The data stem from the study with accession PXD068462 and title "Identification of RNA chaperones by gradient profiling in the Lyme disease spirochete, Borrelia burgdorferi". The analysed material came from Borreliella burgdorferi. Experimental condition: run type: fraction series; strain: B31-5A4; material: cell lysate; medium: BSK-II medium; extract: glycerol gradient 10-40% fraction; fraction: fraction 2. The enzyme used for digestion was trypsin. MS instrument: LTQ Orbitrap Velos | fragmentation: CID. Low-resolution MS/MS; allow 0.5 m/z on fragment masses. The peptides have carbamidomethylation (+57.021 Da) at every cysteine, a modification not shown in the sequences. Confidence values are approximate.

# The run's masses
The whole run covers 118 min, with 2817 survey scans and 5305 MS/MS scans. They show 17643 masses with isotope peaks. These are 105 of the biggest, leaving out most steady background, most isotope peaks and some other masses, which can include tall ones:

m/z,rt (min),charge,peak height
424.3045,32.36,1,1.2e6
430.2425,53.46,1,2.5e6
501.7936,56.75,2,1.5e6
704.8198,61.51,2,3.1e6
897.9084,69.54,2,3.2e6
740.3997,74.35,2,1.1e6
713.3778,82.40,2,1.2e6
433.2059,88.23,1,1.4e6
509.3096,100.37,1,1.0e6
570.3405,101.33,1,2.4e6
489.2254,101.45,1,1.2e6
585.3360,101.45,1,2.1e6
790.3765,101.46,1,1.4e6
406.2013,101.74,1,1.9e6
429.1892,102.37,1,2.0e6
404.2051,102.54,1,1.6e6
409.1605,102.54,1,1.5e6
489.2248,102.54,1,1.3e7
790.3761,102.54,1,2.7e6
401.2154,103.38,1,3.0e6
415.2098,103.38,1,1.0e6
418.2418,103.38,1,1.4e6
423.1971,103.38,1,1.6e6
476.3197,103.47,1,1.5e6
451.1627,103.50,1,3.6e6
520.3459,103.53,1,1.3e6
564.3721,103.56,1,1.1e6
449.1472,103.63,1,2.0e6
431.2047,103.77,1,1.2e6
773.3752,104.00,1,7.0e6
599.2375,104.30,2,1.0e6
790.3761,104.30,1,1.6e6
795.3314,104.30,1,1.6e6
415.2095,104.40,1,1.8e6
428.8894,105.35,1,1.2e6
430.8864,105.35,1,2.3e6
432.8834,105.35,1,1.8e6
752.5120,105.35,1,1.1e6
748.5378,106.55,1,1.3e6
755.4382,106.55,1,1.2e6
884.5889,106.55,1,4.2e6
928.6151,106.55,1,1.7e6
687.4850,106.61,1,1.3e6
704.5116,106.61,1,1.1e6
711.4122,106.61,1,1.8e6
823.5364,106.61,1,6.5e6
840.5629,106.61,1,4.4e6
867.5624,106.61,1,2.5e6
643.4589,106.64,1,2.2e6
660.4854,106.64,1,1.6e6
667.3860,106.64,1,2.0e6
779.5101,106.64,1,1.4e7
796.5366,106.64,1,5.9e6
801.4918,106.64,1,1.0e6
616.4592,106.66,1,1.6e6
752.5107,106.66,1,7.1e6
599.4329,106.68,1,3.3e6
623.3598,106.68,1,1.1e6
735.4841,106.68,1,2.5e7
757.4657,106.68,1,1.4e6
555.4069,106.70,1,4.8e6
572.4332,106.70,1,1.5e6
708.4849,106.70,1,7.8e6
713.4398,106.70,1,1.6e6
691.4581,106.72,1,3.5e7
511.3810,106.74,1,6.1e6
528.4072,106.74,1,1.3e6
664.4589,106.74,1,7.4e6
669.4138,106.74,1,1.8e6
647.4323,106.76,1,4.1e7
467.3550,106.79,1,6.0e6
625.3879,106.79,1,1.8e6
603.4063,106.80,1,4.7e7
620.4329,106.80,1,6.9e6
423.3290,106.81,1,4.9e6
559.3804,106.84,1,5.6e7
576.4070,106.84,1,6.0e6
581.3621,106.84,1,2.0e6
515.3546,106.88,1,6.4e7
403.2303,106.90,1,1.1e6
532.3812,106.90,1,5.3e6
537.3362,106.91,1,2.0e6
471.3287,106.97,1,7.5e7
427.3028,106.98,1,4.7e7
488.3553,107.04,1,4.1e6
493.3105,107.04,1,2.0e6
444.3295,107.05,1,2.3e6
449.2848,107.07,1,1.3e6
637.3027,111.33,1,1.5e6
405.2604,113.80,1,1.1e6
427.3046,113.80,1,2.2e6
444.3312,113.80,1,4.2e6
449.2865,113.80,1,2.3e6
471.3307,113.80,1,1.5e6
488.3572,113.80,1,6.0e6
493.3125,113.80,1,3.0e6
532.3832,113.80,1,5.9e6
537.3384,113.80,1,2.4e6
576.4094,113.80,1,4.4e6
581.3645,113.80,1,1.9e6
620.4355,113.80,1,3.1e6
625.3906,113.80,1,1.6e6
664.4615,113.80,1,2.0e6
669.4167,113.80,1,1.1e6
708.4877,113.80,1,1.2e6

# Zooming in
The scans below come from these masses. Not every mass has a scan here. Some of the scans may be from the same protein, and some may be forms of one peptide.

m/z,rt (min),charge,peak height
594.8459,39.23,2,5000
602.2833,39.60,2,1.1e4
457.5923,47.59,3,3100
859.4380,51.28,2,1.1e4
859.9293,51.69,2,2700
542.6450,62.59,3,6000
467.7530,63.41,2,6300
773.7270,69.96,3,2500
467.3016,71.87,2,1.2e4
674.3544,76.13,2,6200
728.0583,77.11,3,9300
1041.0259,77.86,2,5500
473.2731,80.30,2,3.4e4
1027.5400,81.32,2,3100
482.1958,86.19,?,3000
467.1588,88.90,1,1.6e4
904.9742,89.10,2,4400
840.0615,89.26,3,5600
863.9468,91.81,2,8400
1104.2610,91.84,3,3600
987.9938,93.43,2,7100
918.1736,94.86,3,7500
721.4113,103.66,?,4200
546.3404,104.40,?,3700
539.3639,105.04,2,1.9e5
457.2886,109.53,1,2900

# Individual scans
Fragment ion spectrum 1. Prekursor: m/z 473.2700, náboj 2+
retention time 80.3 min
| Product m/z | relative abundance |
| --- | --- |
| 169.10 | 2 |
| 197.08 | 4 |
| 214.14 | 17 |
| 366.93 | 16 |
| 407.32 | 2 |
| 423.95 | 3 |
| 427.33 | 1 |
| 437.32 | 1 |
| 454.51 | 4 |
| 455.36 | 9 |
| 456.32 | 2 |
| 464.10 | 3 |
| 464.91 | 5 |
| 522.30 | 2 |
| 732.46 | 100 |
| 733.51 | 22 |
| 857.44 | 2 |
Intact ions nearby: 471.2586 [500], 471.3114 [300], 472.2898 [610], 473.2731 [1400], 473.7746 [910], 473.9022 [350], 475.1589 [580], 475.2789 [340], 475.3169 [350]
Rank 1: VNPLDFLK, 65% / anything else, 35%
Annotation: 197.08 b2-NH3; 214.14 b2; 366.93 y6²⁺; 407.32 y3; 423.95 y7²⁺; 732.46 y6; 733.51 y6 13C

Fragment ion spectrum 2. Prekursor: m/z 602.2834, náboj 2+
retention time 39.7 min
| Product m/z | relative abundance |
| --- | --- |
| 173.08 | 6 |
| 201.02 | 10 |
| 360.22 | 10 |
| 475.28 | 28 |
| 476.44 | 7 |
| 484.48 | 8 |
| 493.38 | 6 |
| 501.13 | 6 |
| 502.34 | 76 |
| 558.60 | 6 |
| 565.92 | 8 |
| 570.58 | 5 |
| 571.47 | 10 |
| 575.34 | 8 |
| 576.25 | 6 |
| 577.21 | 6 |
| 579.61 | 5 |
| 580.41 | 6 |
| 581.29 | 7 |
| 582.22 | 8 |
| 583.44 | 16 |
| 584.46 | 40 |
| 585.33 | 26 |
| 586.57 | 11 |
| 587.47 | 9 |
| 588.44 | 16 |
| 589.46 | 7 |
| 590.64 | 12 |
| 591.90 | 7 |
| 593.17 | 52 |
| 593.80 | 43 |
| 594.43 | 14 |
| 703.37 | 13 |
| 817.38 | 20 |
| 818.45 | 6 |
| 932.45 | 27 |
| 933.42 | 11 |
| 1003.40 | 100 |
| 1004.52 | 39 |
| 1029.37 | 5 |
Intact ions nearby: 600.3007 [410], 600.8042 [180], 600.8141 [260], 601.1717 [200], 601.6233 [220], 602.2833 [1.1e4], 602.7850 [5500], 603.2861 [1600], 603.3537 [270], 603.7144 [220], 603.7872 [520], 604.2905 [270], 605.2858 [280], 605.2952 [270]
Rank 1: SIADNDLDNAR, 99%
Annotation: 173.08 a2; 201.02 b2; 360.22 y3; 475.28 y4; 476.44 y4 13C; 493.38 y9-H2O²⁺; 501.13 b5; 502.34 y9²⁺; 588.44 y5; 589.46 y5 13C; 593.17 precursor-H2O²⁺; 703.37 y6; 817.38 y7; 818.45 y7 13C; 932.45 y8; 933.42 y8 13C; 1003.40 y9; 1004.52 y9 13C; 1029.37 b10

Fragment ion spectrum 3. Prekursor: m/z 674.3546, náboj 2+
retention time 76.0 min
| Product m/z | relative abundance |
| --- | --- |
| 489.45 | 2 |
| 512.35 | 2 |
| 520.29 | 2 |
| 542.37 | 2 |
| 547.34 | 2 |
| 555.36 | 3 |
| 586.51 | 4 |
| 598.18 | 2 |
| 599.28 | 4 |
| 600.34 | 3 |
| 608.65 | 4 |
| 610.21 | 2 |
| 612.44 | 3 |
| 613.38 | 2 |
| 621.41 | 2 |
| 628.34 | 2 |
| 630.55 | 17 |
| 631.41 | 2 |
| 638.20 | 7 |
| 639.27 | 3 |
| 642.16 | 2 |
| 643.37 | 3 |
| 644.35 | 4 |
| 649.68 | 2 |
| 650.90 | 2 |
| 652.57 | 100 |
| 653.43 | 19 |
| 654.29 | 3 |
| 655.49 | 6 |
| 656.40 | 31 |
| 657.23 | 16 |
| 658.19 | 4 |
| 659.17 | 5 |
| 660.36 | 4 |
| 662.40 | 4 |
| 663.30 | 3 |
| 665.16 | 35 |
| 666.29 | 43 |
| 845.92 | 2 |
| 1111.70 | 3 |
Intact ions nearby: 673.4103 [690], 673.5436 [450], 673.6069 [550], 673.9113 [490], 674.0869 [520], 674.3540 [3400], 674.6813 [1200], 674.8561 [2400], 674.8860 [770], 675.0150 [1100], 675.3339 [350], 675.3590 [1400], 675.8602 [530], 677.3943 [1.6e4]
Rank 1: unknown

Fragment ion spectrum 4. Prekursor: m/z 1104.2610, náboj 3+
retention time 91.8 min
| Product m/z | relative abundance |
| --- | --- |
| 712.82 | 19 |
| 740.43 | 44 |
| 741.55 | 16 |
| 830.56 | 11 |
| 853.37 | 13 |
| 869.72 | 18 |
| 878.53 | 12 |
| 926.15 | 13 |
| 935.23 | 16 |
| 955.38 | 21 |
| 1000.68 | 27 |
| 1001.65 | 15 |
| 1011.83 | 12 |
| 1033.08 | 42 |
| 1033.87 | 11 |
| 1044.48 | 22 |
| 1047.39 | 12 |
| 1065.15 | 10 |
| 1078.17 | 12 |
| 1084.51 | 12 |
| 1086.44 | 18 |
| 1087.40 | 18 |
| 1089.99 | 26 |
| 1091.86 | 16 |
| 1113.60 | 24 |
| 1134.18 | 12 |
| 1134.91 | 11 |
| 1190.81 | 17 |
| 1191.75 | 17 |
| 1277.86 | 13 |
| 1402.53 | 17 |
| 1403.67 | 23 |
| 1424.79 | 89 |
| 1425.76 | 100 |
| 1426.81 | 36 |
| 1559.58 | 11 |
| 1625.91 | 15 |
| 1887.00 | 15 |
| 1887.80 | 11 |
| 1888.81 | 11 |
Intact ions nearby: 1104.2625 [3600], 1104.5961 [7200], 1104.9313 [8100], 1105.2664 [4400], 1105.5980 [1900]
Rank 1: VDTDKEQDISSAIGVQSLPTILFIPVDGKPK, 90%
Annotation: 740.43 y7; 741.55 y7 13C; 853.37 y8; 878.53 b17-H2O²⁺; 935.23 b18-H2O²⁺; 955.38 y18²⁺; 1000.68 y9; 1001.65 y9 13C; 1011.83 y19²⁺; 1033.08 y29³⁺; 1044.48 b9; 1047.39 y20²⁺; 1113.60 y10; 1134.18 y22²⁺; 1190.81 y23²⁺; 1402.53 b13; 1424.79 y13; 1425.76 y13 13C; 1887.00 b18; 1887.80 b18 13C

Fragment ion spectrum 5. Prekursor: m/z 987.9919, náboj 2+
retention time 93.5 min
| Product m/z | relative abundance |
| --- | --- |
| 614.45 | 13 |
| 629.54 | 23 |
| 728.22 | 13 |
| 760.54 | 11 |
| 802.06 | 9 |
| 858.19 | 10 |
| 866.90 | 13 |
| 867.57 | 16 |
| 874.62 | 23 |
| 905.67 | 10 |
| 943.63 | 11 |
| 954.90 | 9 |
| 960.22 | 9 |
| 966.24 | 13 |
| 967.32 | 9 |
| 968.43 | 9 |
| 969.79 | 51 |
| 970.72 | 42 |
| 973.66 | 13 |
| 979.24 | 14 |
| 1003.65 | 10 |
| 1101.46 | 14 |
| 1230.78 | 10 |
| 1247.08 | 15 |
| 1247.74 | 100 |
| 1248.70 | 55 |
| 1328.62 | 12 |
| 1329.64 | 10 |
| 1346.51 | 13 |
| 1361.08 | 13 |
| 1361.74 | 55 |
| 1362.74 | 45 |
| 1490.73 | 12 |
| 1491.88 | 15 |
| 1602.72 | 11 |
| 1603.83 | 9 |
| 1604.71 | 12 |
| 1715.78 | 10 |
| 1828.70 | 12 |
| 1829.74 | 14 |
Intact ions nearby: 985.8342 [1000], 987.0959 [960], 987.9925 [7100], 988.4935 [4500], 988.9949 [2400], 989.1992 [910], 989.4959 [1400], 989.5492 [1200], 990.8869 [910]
Rank 1: EIELENPFENMGAQLLK, 99%
Annotation: 614.45 b5; 629.54 y6; 728.22 b6; 760.54 y7; 858.19 y15-H2O²⁺; 866.90 y15²⁺; 874.62 y8; 979.24 precursor-H2O²⁺; 1003.65 y9; 1101.46 b9; 1247.74 y11; 1248.70 y11 13C; 1328.62 b11-H2O; 1346.51 b11; 1361.74 y12; 1362.74 y12 13C; 1490.73 y13; 1602.72 b14; 1715.78 b15

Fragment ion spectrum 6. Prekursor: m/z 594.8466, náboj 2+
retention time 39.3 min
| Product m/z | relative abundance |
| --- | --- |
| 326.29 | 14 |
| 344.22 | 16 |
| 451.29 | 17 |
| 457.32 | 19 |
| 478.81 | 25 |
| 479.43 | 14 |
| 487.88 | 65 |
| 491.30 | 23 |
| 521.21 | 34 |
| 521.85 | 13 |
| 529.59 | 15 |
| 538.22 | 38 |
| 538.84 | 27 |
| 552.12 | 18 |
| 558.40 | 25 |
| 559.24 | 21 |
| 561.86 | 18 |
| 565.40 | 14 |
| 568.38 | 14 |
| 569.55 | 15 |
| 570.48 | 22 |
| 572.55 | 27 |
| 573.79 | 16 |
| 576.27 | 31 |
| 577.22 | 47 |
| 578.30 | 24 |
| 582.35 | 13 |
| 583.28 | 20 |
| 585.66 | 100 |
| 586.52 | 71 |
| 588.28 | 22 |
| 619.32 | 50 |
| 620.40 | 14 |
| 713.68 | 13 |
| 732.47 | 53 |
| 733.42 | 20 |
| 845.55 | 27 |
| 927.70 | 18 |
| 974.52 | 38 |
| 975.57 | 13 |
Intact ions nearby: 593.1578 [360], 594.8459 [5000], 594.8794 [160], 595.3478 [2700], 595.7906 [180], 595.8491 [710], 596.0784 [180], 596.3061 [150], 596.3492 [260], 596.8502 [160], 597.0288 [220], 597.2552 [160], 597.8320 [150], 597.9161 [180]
Rank 1: ITEIIKTKNE, 99%
Annotation: 326.29 b3-H2O; 344.22 b3; 457.32 b4; 487.88 y8²⁺; 491.30 y4; 538.22 y9²⁺; 570.48 b5; 585.66 precursor-H2O²⁺; 619.32 y5; 620.40 y5 13C; 732.47 y6; 733.42 y6 13C; 845.55 y7; 927.70 b8; 974.52 y8; 975.57 y8 13C

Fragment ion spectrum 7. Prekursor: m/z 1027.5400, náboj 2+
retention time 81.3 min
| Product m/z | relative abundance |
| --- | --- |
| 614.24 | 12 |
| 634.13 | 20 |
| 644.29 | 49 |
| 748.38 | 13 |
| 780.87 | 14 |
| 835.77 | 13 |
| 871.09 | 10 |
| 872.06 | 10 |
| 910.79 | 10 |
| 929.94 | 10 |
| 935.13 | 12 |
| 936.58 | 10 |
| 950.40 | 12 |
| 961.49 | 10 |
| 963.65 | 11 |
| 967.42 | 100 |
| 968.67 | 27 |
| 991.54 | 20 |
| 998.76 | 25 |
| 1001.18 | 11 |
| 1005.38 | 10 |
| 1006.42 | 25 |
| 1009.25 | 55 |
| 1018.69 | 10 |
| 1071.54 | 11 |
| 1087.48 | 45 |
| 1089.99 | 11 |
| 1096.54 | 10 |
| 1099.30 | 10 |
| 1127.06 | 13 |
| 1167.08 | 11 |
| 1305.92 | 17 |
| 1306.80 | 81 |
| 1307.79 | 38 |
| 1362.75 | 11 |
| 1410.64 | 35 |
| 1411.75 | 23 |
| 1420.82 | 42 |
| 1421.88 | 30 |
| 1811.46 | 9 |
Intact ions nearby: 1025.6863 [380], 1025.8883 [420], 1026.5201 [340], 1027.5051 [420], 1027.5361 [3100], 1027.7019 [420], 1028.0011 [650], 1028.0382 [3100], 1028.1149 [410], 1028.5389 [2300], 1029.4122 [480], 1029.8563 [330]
Rank 1: YEDLINPIEPIIPSESPK, 90%
Annotation: 634.13 b5; 644.29 y6; 748.38 b6; 950.40 y9-NH3; 967.42 y9; 1018.69 precursor-H2O²⁺; 1087.48 b9; 1096.54 y10; 1306.80 y12; 1307.79 y12 13C; 1410.64 b12; 1411.75 b12 13C; 1420.82 y13; 1421.88 y13 13C

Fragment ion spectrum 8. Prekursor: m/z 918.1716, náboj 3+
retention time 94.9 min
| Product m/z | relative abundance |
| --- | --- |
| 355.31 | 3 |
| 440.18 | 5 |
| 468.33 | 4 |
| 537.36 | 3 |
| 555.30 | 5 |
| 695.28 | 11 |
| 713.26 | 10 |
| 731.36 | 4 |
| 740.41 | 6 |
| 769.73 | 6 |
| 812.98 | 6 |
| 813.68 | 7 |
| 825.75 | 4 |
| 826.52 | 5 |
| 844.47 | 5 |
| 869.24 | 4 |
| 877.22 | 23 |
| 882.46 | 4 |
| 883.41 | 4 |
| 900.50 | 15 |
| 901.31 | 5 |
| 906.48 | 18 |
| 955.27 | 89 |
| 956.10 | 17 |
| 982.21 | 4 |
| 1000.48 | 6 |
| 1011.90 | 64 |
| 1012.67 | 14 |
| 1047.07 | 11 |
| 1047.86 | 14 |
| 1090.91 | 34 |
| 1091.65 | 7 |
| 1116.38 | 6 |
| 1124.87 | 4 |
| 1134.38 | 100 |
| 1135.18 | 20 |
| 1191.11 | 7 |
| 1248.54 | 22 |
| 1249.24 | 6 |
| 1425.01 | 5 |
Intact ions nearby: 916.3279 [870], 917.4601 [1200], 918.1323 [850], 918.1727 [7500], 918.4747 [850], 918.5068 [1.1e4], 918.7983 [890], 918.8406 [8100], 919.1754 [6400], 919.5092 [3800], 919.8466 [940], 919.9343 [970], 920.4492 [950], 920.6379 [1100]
Compared with scan 4, the neutral mass is about 558.27 Da lighter. Shared peaks include that scan's y7, y13, y18²⁺, y19²⁺, y20²⁺ and y22²⁺. Shifted by that mass: that scan's b13 to 844.47 (b8 here).
Rank 1: EQDISSAIGVQSLPTILFIPVDGKPK, 99%
Annotation: 468.33 b4-H2O; 555.30 b5-H2O; 731.36 b7; 740.41 y7; 769.73 y14²⁺; 812.98 y15²⁺; 844.47 b8; 877.22 y16²⁺ or b17²⁺; 955.27 y18²⁺; 1011.90 y19²⁺; 1047.07 y20²⁺; 1090.91 y21²⁺; 1134.38 y22²⁺; 1248.54 y24²⁺; 1425.01 y13

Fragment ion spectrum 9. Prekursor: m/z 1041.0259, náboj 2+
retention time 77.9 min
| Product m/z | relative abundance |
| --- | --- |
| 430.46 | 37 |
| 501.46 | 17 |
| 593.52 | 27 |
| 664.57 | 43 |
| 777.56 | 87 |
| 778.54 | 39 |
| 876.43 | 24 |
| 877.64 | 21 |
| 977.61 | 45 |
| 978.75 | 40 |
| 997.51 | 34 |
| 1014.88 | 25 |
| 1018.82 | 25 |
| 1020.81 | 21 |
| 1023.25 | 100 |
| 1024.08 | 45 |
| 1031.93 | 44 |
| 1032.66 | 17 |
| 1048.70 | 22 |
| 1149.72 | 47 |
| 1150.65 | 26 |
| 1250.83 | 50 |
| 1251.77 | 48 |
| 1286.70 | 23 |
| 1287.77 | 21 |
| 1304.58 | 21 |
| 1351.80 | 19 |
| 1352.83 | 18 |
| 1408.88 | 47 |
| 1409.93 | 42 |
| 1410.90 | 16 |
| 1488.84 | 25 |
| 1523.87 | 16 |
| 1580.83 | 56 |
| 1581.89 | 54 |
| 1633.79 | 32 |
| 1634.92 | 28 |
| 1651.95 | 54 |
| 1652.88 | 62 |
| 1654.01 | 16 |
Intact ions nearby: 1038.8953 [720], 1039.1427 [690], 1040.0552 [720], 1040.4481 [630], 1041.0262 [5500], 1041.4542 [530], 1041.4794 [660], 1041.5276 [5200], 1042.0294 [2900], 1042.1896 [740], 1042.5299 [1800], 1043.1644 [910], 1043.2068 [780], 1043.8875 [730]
Rank 1: TNDVAGDGTTTATVLAYAIAR, 99%
Annotation: 430.46 y4; 501.46 b5; 593.52 y5; 664.57 y6; 777.56 y7; 778.54 y7 13C; 876.43 y8 or y18²⁺; 977.61 y9; 1031.93 precursor-H2O²⁺; 1048.70 y10; 1149.72 y11; 1150.65 y11 13C; 1250.83 y12; 1251.77 y12 13C; 1286.70 b14-H2O; 1304.58 b14; 1351.80 y13; 1352.83 y13 13C; 1408.88 y14; 1409.93 y14 13C; 1488.84 b16; 1523.87 y15; 1580.83 y16; 1581.89 y16 13C; 1633.79 b17-H2O; 1634.92 b17-H2O 13C; 1651.95 y17; 1652.88 y17 13C

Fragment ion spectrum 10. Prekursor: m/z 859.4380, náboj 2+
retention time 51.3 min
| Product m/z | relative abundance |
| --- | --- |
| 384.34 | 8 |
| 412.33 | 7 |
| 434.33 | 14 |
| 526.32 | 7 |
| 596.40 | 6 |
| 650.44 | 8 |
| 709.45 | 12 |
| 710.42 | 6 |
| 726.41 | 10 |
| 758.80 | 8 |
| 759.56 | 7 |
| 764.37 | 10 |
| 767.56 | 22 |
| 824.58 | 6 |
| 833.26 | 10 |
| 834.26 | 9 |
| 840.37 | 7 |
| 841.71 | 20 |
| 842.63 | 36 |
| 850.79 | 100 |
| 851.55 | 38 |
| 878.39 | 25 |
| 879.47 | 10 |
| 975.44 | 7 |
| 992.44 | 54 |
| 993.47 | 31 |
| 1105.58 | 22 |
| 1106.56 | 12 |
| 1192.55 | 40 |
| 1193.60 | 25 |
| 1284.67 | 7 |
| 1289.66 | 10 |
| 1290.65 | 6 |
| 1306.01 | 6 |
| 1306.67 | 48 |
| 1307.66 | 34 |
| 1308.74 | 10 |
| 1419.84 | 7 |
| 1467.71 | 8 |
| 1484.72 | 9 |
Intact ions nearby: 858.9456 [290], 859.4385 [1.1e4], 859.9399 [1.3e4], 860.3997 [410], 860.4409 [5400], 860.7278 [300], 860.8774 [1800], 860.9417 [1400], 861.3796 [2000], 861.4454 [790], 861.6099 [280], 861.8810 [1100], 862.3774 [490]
Rank 1: LANINSLNNNSESLSK, 99%
Annotation: 384.34 a4; 412.33 b4; 434.33 y4; 526.32 b5; 596.40 b6-NH3; 650.44 y6; 709.45 b7-NH3; 726.41 b7; 764.37 y7; 767.56 y14²⁺; 840.37 b8; 850.79 precursor-H2O²⁺; 878.39 y8; 879.47 y8 13C; 975.44 y9-NH3; 992.44 y9; 993.47 y9 13C; 1105.58 y10; 1106.56 y10 13C; 1192.55 y11; 1193.60 y11 13C; 1284.67 b12; 1289.66 y12-NH3; 1290.65 y12-NH3 13C; 1306.67 y12; 1307.66 y12 13C; 1419.84 y13; 1467.71 b14-NH3; 1484.72 b14

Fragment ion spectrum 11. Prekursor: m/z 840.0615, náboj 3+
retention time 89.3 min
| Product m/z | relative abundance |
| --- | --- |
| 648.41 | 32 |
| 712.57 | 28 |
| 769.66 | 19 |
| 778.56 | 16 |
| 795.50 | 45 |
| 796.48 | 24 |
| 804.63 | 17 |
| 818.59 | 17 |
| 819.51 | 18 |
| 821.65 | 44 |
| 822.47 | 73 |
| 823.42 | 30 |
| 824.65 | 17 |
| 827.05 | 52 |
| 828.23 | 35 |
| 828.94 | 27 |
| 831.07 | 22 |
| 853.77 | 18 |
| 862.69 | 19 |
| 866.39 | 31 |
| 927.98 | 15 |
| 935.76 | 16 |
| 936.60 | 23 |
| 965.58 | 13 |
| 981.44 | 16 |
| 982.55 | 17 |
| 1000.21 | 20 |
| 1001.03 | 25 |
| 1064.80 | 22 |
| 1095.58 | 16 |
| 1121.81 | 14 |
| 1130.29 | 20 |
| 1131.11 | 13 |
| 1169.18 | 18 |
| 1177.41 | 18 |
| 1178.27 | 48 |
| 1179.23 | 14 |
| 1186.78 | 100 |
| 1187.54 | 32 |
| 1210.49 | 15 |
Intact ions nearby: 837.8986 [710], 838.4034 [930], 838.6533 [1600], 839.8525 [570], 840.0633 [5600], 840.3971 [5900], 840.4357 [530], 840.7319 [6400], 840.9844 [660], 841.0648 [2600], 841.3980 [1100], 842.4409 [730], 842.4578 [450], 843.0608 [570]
Rank 1: VSINKEFFDDLDNDAFEQMIK, 99%
Annotation: 648.41 y5; 712.57 b12²⁺; 769.66 b13²⁺; 795.50 y6; 796.48 y6 13C; 818.59 b7; 827.05 b14²⁺; 862.69 b15²⁺; 866.39 y7; 965.58 b8; 981.44 y8; 1064.80 b18²⁺; 1095.58 y9; 1130.29 b19²⁺; 1186.78 b20²⁺; 1210.49 y10 or y20²⁺

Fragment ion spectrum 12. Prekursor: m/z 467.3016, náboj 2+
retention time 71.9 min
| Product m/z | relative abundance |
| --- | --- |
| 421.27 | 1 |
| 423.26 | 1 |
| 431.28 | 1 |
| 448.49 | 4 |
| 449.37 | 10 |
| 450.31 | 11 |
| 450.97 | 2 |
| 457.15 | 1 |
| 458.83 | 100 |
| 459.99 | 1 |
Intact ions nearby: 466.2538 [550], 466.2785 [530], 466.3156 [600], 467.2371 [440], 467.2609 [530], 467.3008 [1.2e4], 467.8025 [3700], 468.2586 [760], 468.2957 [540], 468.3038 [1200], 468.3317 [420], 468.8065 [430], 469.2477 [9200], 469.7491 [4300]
Rank 1: no reliable match

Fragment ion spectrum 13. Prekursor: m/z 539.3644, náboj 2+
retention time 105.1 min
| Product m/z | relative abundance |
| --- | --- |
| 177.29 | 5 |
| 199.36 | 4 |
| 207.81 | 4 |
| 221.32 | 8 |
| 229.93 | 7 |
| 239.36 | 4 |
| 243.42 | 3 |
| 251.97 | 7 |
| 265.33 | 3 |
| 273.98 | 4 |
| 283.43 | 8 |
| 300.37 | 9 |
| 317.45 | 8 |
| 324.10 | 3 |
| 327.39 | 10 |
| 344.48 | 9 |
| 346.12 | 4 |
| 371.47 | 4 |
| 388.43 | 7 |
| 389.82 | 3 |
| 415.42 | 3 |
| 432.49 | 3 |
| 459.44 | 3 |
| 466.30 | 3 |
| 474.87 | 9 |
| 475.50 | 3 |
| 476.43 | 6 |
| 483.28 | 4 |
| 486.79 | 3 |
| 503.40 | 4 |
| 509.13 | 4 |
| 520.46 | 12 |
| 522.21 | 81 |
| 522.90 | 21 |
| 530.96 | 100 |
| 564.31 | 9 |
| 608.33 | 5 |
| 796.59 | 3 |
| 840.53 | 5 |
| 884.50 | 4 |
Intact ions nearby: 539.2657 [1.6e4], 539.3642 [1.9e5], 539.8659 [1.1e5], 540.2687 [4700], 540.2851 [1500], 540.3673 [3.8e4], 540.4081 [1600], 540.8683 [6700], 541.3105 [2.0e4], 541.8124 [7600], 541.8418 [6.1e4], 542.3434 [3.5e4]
Rank 1: no reliable match

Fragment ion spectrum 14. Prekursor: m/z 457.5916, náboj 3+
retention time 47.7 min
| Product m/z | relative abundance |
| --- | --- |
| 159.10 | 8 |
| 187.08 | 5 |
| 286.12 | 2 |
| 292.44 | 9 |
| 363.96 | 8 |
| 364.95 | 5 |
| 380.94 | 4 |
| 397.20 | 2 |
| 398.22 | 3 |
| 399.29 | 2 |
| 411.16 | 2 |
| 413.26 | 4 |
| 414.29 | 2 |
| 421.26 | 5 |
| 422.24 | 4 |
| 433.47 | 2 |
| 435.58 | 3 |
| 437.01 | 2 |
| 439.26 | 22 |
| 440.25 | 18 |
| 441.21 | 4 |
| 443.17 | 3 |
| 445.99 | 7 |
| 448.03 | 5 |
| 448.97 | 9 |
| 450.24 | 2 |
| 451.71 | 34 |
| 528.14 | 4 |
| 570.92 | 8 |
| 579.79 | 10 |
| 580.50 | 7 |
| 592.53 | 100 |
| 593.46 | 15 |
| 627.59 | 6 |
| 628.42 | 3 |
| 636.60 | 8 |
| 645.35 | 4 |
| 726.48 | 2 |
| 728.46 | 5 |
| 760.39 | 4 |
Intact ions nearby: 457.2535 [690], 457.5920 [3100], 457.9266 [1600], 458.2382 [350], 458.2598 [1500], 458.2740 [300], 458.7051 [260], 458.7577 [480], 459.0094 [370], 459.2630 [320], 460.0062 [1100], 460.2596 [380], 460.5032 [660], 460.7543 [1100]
Rank 1: VLREIDGQELAK, 90%
Annotation: 451.71 precursor-H2O³⁺; 579.79 y10²⁺; 636.60 y11²⁺; 645.35 y6; 726.48 b6; 760.39 y7

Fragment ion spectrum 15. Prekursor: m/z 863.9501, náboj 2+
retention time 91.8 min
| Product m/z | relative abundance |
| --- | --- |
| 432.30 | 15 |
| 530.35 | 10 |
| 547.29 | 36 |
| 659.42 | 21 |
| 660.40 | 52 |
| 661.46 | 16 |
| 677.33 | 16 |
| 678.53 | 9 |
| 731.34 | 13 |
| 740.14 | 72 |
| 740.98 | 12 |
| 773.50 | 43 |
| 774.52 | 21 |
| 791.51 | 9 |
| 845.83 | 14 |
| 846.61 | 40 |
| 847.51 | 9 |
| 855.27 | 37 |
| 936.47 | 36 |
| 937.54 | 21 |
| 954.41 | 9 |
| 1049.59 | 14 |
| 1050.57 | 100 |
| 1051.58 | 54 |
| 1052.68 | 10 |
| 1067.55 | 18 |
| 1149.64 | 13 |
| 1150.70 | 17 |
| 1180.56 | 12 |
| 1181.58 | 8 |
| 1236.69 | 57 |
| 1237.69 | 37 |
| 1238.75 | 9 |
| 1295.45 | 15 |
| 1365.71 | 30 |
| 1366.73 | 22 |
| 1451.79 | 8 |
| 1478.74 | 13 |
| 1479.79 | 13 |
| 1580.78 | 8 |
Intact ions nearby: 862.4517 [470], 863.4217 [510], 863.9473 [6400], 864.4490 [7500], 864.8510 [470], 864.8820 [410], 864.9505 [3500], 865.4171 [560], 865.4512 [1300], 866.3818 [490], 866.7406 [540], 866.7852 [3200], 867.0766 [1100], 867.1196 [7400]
Rank 1: TFLESVNYIIDGVEK, 99%
Annotation: 432.30 y4; 530.35 y5-NH3; 547.29 y5; 659.42 b6-H2O; 660.40 y6; 661.46 y6 13C; 677.33 b6; 678.53 b6 13C; 740.14 y13²⁺; 773.50 y7; 774.52 y7 13C; 791.51 b7; 855.27 precursor-H2O²⁺; 936.47 y8; 937.54 y8 13C; 954.41 b8; 1049.59 b9-H2O; 1050.57 y9; 1051.58 y9 13C; 1067.55 b9; 1149.64 y10; 1180.56 b10; 1181.58 b10 13C; 1236.69 y11; 1237.69 y11 13C; 1365.71 y12; 1366.73 y12 13C; 1451.79 b13; 1478.74 y13; 1479.79 y13 13C; 1580.78 b14

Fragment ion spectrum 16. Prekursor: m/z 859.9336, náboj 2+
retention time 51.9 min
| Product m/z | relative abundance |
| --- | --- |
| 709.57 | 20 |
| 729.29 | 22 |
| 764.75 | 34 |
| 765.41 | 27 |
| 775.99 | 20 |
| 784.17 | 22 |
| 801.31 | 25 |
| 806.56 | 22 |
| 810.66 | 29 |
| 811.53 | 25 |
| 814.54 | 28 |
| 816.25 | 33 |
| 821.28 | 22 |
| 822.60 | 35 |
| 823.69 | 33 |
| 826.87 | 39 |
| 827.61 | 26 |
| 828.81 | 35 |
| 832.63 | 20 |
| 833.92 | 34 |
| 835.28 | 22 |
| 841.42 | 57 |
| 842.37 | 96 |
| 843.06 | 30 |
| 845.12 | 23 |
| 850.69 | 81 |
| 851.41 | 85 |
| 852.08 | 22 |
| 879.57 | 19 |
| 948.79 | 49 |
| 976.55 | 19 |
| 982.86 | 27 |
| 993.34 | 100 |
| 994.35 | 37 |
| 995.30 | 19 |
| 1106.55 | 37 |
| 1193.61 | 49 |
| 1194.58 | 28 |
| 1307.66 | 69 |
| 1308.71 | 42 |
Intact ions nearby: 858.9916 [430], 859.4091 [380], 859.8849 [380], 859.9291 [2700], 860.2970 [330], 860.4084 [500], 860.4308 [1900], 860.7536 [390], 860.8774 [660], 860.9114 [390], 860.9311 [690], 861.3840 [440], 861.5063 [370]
Rank 1: LANINSLNNN(deam)SESLSK, 55% / LANINSLNN(deam)NSESLSK, 15% / LANINSLN(deam)NNSESLSK, 10% / anything else, 20%
These differ only in where the modification sits.
Annotation (first sequence): 709.57 b7-NH3; 765.41 y7; 850.69 precursor-H2O²⁺; 879.57 y8; 993.34 y9; 994.35 y9 13C; 1106.55 y10; 1193.61 y11; 1194.58 y11 13C; 1307.66 y12; 1308.71 y12 13C

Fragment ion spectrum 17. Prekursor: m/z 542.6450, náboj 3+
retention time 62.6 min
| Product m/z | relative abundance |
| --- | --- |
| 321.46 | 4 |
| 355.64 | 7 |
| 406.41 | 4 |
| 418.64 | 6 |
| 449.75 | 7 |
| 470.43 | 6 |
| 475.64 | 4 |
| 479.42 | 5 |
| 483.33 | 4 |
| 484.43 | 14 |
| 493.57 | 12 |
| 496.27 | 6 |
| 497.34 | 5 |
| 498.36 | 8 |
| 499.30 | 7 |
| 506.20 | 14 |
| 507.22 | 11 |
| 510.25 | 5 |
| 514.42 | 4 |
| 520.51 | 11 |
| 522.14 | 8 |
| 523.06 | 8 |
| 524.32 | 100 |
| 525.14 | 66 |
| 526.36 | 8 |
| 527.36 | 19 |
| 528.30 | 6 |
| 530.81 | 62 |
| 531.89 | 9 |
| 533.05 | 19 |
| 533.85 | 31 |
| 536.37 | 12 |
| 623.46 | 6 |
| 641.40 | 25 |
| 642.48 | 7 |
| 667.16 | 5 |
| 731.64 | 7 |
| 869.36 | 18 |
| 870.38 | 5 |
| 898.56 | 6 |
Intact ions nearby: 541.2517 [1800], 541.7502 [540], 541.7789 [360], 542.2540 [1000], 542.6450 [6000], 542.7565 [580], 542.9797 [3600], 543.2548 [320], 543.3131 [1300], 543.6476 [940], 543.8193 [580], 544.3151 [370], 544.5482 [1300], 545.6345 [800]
Rank 1: EGLKNVSSGINPIGIK, 90%
Annotation: 406.41 y8²⁺; 449.75 y9²⁺; 484.43 b10-H2O²⁺ or y10-H2O²⁺; 493.57 y10²⁺ or b10²⁺; 524.32 b5-H2O; 527.36 y5; 528.30 y5 13C; 533.85 y11-H2O²⁺; 641.40 y6 or b6; 898.56 y9

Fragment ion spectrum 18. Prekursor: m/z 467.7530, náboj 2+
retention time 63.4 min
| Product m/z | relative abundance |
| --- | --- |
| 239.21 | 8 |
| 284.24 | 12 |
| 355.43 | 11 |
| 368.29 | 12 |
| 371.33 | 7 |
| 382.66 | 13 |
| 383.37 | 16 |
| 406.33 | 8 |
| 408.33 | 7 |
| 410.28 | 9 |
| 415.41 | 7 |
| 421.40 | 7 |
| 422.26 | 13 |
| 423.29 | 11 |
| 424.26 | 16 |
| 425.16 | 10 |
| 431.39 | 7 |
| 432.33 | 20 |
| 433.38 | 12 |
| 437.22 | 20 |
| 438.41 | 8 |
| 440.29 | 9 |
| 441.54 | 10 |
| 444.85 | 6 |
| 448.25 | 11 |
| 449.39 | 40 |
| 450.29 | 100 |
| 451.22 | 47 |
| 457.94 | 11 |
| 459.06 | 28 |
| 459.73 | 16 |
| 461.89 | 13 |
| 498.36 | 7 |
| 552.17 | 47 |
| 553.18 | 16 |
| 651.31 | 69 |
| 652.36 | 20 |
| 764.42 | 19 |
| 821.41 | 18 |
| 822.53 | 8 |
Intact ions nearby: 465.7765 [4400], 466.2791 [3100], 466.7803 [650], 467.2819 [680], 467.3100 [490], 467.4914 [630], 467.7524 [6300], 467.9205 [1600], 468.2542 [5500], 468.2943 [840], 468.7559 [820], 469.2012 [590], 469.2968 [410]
Rank 1: IGIVDFDR, 99%
Annotation: 284.24 b3; 382.66 y6²⁺; 437.22 y3; 438.41 y3 13C; 498.36 b5; 552.17 y4; 553.18 y4 13C; 651.31 y5; 652.36 y5 13C; 764.42 y6; 821.41 y7; 822.53 y7 13C

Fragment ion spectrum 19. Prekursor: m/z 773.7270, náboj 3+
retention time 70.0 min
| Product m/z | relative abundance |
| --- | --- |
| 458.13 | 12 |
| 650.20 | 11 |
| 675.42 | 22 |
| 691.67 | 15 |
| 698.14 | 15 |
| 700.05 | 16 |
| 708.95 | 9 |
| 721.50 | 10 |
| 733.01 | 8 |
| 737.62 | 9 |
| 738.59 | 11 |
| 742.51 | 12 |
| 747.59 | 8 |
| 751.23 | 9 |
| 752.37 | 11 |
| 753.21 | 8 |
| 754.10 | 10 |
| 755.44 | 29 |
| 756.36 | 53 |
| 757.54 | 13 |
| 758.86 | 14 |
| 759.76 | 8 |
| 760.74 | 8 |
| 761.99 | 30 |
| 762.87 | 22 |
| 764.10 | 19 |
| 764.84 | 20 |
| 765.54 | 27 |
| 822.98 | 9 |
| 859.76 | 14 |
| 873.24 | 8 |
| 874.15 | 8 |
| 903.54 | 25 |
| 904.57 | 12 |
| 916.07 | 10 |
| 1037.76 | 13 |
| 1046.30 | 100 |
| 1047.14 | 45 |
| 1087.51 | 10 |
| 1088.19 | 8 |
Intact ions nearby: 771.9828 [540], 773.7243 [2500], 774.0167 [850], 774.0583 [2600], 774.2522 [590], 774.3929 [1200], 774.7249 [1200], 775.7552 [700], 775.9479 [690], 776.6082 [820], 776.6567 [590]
Rank 1: NNPYILYHNSTVDITNDVVK, 90%
Annotation: 675.42 y6; 700.05 b12-H2O²⁺; 708.95 b12²⁺; 721.50 y13²⁺; 822.98 b14²⁺; 859.76 y15²⁺; 873.24 b15²⁺; 903.54 y8; 904.57 y8 13C; 916.07 y16²⁺; 1046.30 y18²⁺; 1087.51 b19²⁺

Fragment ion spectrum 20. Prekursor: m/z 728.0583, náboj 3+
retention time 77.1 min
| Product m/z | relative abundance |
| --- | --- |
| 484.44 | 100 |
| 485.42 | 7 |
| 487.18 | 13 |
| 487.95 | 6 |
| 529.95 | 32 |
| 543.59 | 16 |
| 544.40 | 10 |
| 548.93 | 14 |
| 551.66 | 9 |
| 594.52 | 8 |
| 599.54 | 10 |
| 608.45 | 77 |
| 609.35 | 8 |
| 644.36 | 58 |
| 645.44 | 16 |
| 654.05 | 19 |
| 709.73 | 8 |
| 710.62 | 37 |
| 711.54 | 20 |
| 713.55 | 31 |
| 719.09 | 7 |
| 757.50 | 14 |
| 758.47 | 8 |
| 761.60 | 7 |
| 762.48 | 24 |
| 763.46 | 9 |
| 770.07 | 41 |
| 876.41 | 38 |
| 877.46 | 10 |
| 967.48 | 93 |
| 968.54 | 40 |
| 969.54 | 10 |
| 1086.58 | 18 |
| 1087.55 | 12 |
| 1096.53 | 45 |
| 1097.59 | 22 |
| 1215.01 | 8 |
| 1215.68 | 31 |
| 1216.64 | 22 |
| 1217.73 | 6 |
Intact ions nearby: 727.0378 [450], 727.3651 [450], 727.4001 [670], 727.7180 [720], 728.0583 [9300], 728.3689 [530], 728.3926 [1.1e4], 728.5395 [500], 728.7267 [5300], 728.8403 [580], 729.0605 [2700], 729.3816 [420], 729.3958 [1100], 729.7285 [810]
Relative to scan 7, this peptide measures about 128.09 Da heavier. The peaks in common include that scan's y6, y9 and y10. Shifted by that mass: that scan's b5 to 762.48 (b6 here), b6 to 876.41 (b7 here), b9 to 1215.68 (b10 here).
Rank 1: KYEDLINPIEPIIPSESPK, 90%
Annotation: 484.44 y9²⁺; 487.18 b8²⁺; 548.93 y10²⁺; 599.54 b10-H2O²⁺; 608.45 b10²⁺; 644.36 y6; 645.44 y6 13C; 654.05 y12²⁺; 710.62 y13²⁺; 713.55 b12²⁺; 757.50 y7; 762.48 b6; 763.46 b6 13C; 770.07 b13²⁺; 876.41 b7; 877.46 b7 13C; 967.48 y9; 968.54 y9 13C; 1086.58 b9; 1087.55 b9 13C; 1096.53 y10; 1097.59 y10 13C; 1215.68 b10; 1216.64 b10 13C

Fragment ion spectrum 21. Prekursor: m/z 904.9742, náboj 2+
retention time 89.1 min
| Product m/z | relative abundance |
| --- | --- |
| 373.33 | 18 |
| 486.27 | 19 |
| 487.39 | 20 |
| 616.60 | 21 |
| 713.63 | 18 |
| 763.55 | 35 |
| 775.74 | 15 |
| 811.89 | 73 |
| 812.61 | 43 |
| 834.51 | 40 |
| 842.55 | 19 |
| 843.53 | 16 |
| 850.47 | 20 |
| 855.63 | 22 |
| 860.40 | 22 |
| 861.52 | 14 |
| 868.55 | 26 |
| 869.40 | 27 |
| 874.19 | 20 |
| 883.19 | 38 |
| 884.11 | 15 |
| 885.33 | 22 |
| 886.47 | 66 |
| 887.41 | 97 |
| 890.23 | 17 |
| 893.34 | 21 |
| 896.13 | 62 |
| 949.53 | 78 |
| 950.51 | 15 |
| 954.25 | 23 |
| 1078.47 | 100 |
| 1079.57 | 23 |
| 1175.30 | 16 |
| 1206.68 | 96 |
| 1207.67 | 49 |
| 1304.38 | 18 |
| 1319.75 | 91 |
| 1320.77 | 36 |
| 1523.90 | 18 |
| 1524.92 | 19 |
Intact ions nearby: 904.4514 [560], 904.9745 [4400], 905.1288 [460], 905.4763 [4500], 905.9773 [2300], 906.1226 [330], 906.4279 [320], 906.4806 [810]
Rank 1: VSVGFLQEDAFENIIK, 99%
Annotation: 373.33 y3; 487.39 y4; 616.60 y5; 763.55 y6; 811.89 y14²⁺; 834.51 y7; 842.55 b8-H2O; 855.63 y15²⁺; 860.40 b8; 861.52 b8 13C; 896.13 precursor-H2O²⁺; 949.53 y8; 950.51 y8 13C; 1078.47 y9; 1079.57 y9 13C; 1206.68 y10; 1207.67 y10 13C; 1319.75 y11; 1320.77 y11 13C; 1523.90 y13; 1524.92 y13 13C

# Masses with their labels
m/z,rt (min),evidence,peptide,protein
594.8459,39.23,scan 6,ITEIIKTKNE,fliN
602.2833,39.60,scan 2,SIADNDLDNAR,Outer membrane protein (O51736)
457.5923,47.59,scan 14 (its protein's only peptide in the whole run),VLREIDGQELAK,fliG (rests on one peptide)
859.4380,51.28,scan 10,LANINSLNNNSESLSK,Outer membrane protein (O51736)
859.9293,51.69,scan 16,LANINSLNNN(deam)SESLSK (uncertain),"Outer membrane protein (O51736), if the peptide is right"
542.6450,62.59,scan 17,EGLKNVSSGINPIGIK,groEL
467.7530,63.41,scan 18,IGIVDFDR,Outer membrane protein (O51736)
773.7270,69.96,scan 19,NNPYILYHNSTVDITNDVVK,Outer membrane protein (O51736)
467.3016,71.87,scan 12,unlabelled,-
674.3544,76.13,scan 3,unlabelled,-
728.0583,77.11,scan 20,KYEDLINPIEPIIPSESPK,"Lipoprotein, putative (O50805)"
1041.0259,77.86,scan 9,TNDVAGDGTTTATVLAYAIAR,groEL
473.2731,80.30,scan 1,VNPLDFLK (uncertain),"ebfC, if the peptide is right"
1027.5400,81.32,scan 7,YEDLINPIEPIIPSESPK,"Lipoprotein, putative (O50805)"
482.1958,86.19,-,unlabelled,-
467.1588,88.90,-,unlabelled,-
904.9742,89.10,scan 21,VSVGFLQEDAFENIIK,trxA
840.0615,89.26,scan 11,VSINKEFFDDLDNDAFEQMIK,ebfC
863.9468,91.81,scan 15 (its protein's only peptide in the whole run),TFLESVNYIIDGVEK,p22 (rests on one peptide)
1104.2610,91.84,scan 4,VDTDKEQDISSAIGVQSLPTILFIPVDGKPK,trxA
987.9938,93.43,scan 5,EIELENPFENMGAQLLK,groEL
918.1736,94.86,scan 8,EQDISSAIGVQSLPTILFIPVDGKPK,trxA
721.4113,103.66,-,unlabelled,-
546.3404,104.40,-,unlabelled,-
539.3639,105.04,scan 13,"probably an ethoxylated polymer, one of a series with steps of C2H4O",-
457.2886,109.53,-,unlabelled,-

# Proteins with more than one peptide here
- Scans 2, 10, 18 and 19: 4 peptides of Outer membrane protein (BB_0796, O51736). These scans cover residues 24-31, 73-83, 112-127 and 148-167 of its 177 residues. Scan 16 may belong here too.
- Scans 4, 8 and 21: 3 peptides of Thioredoxin (trxA, O51088). These scans cover residues 66-112 of its 117 residues.
- Scans 5, 9 and 17: 3 peptides of Chaperonin GroEL (groEL, P0C923). These scans cover residues 58-74 and 80-116 of its 545 residues.
- Scans 7 and 20: 2 peptides of Lipoprotein, putative (BB_K01, O50805). These scans cover residues 69-87 of its 297 residues.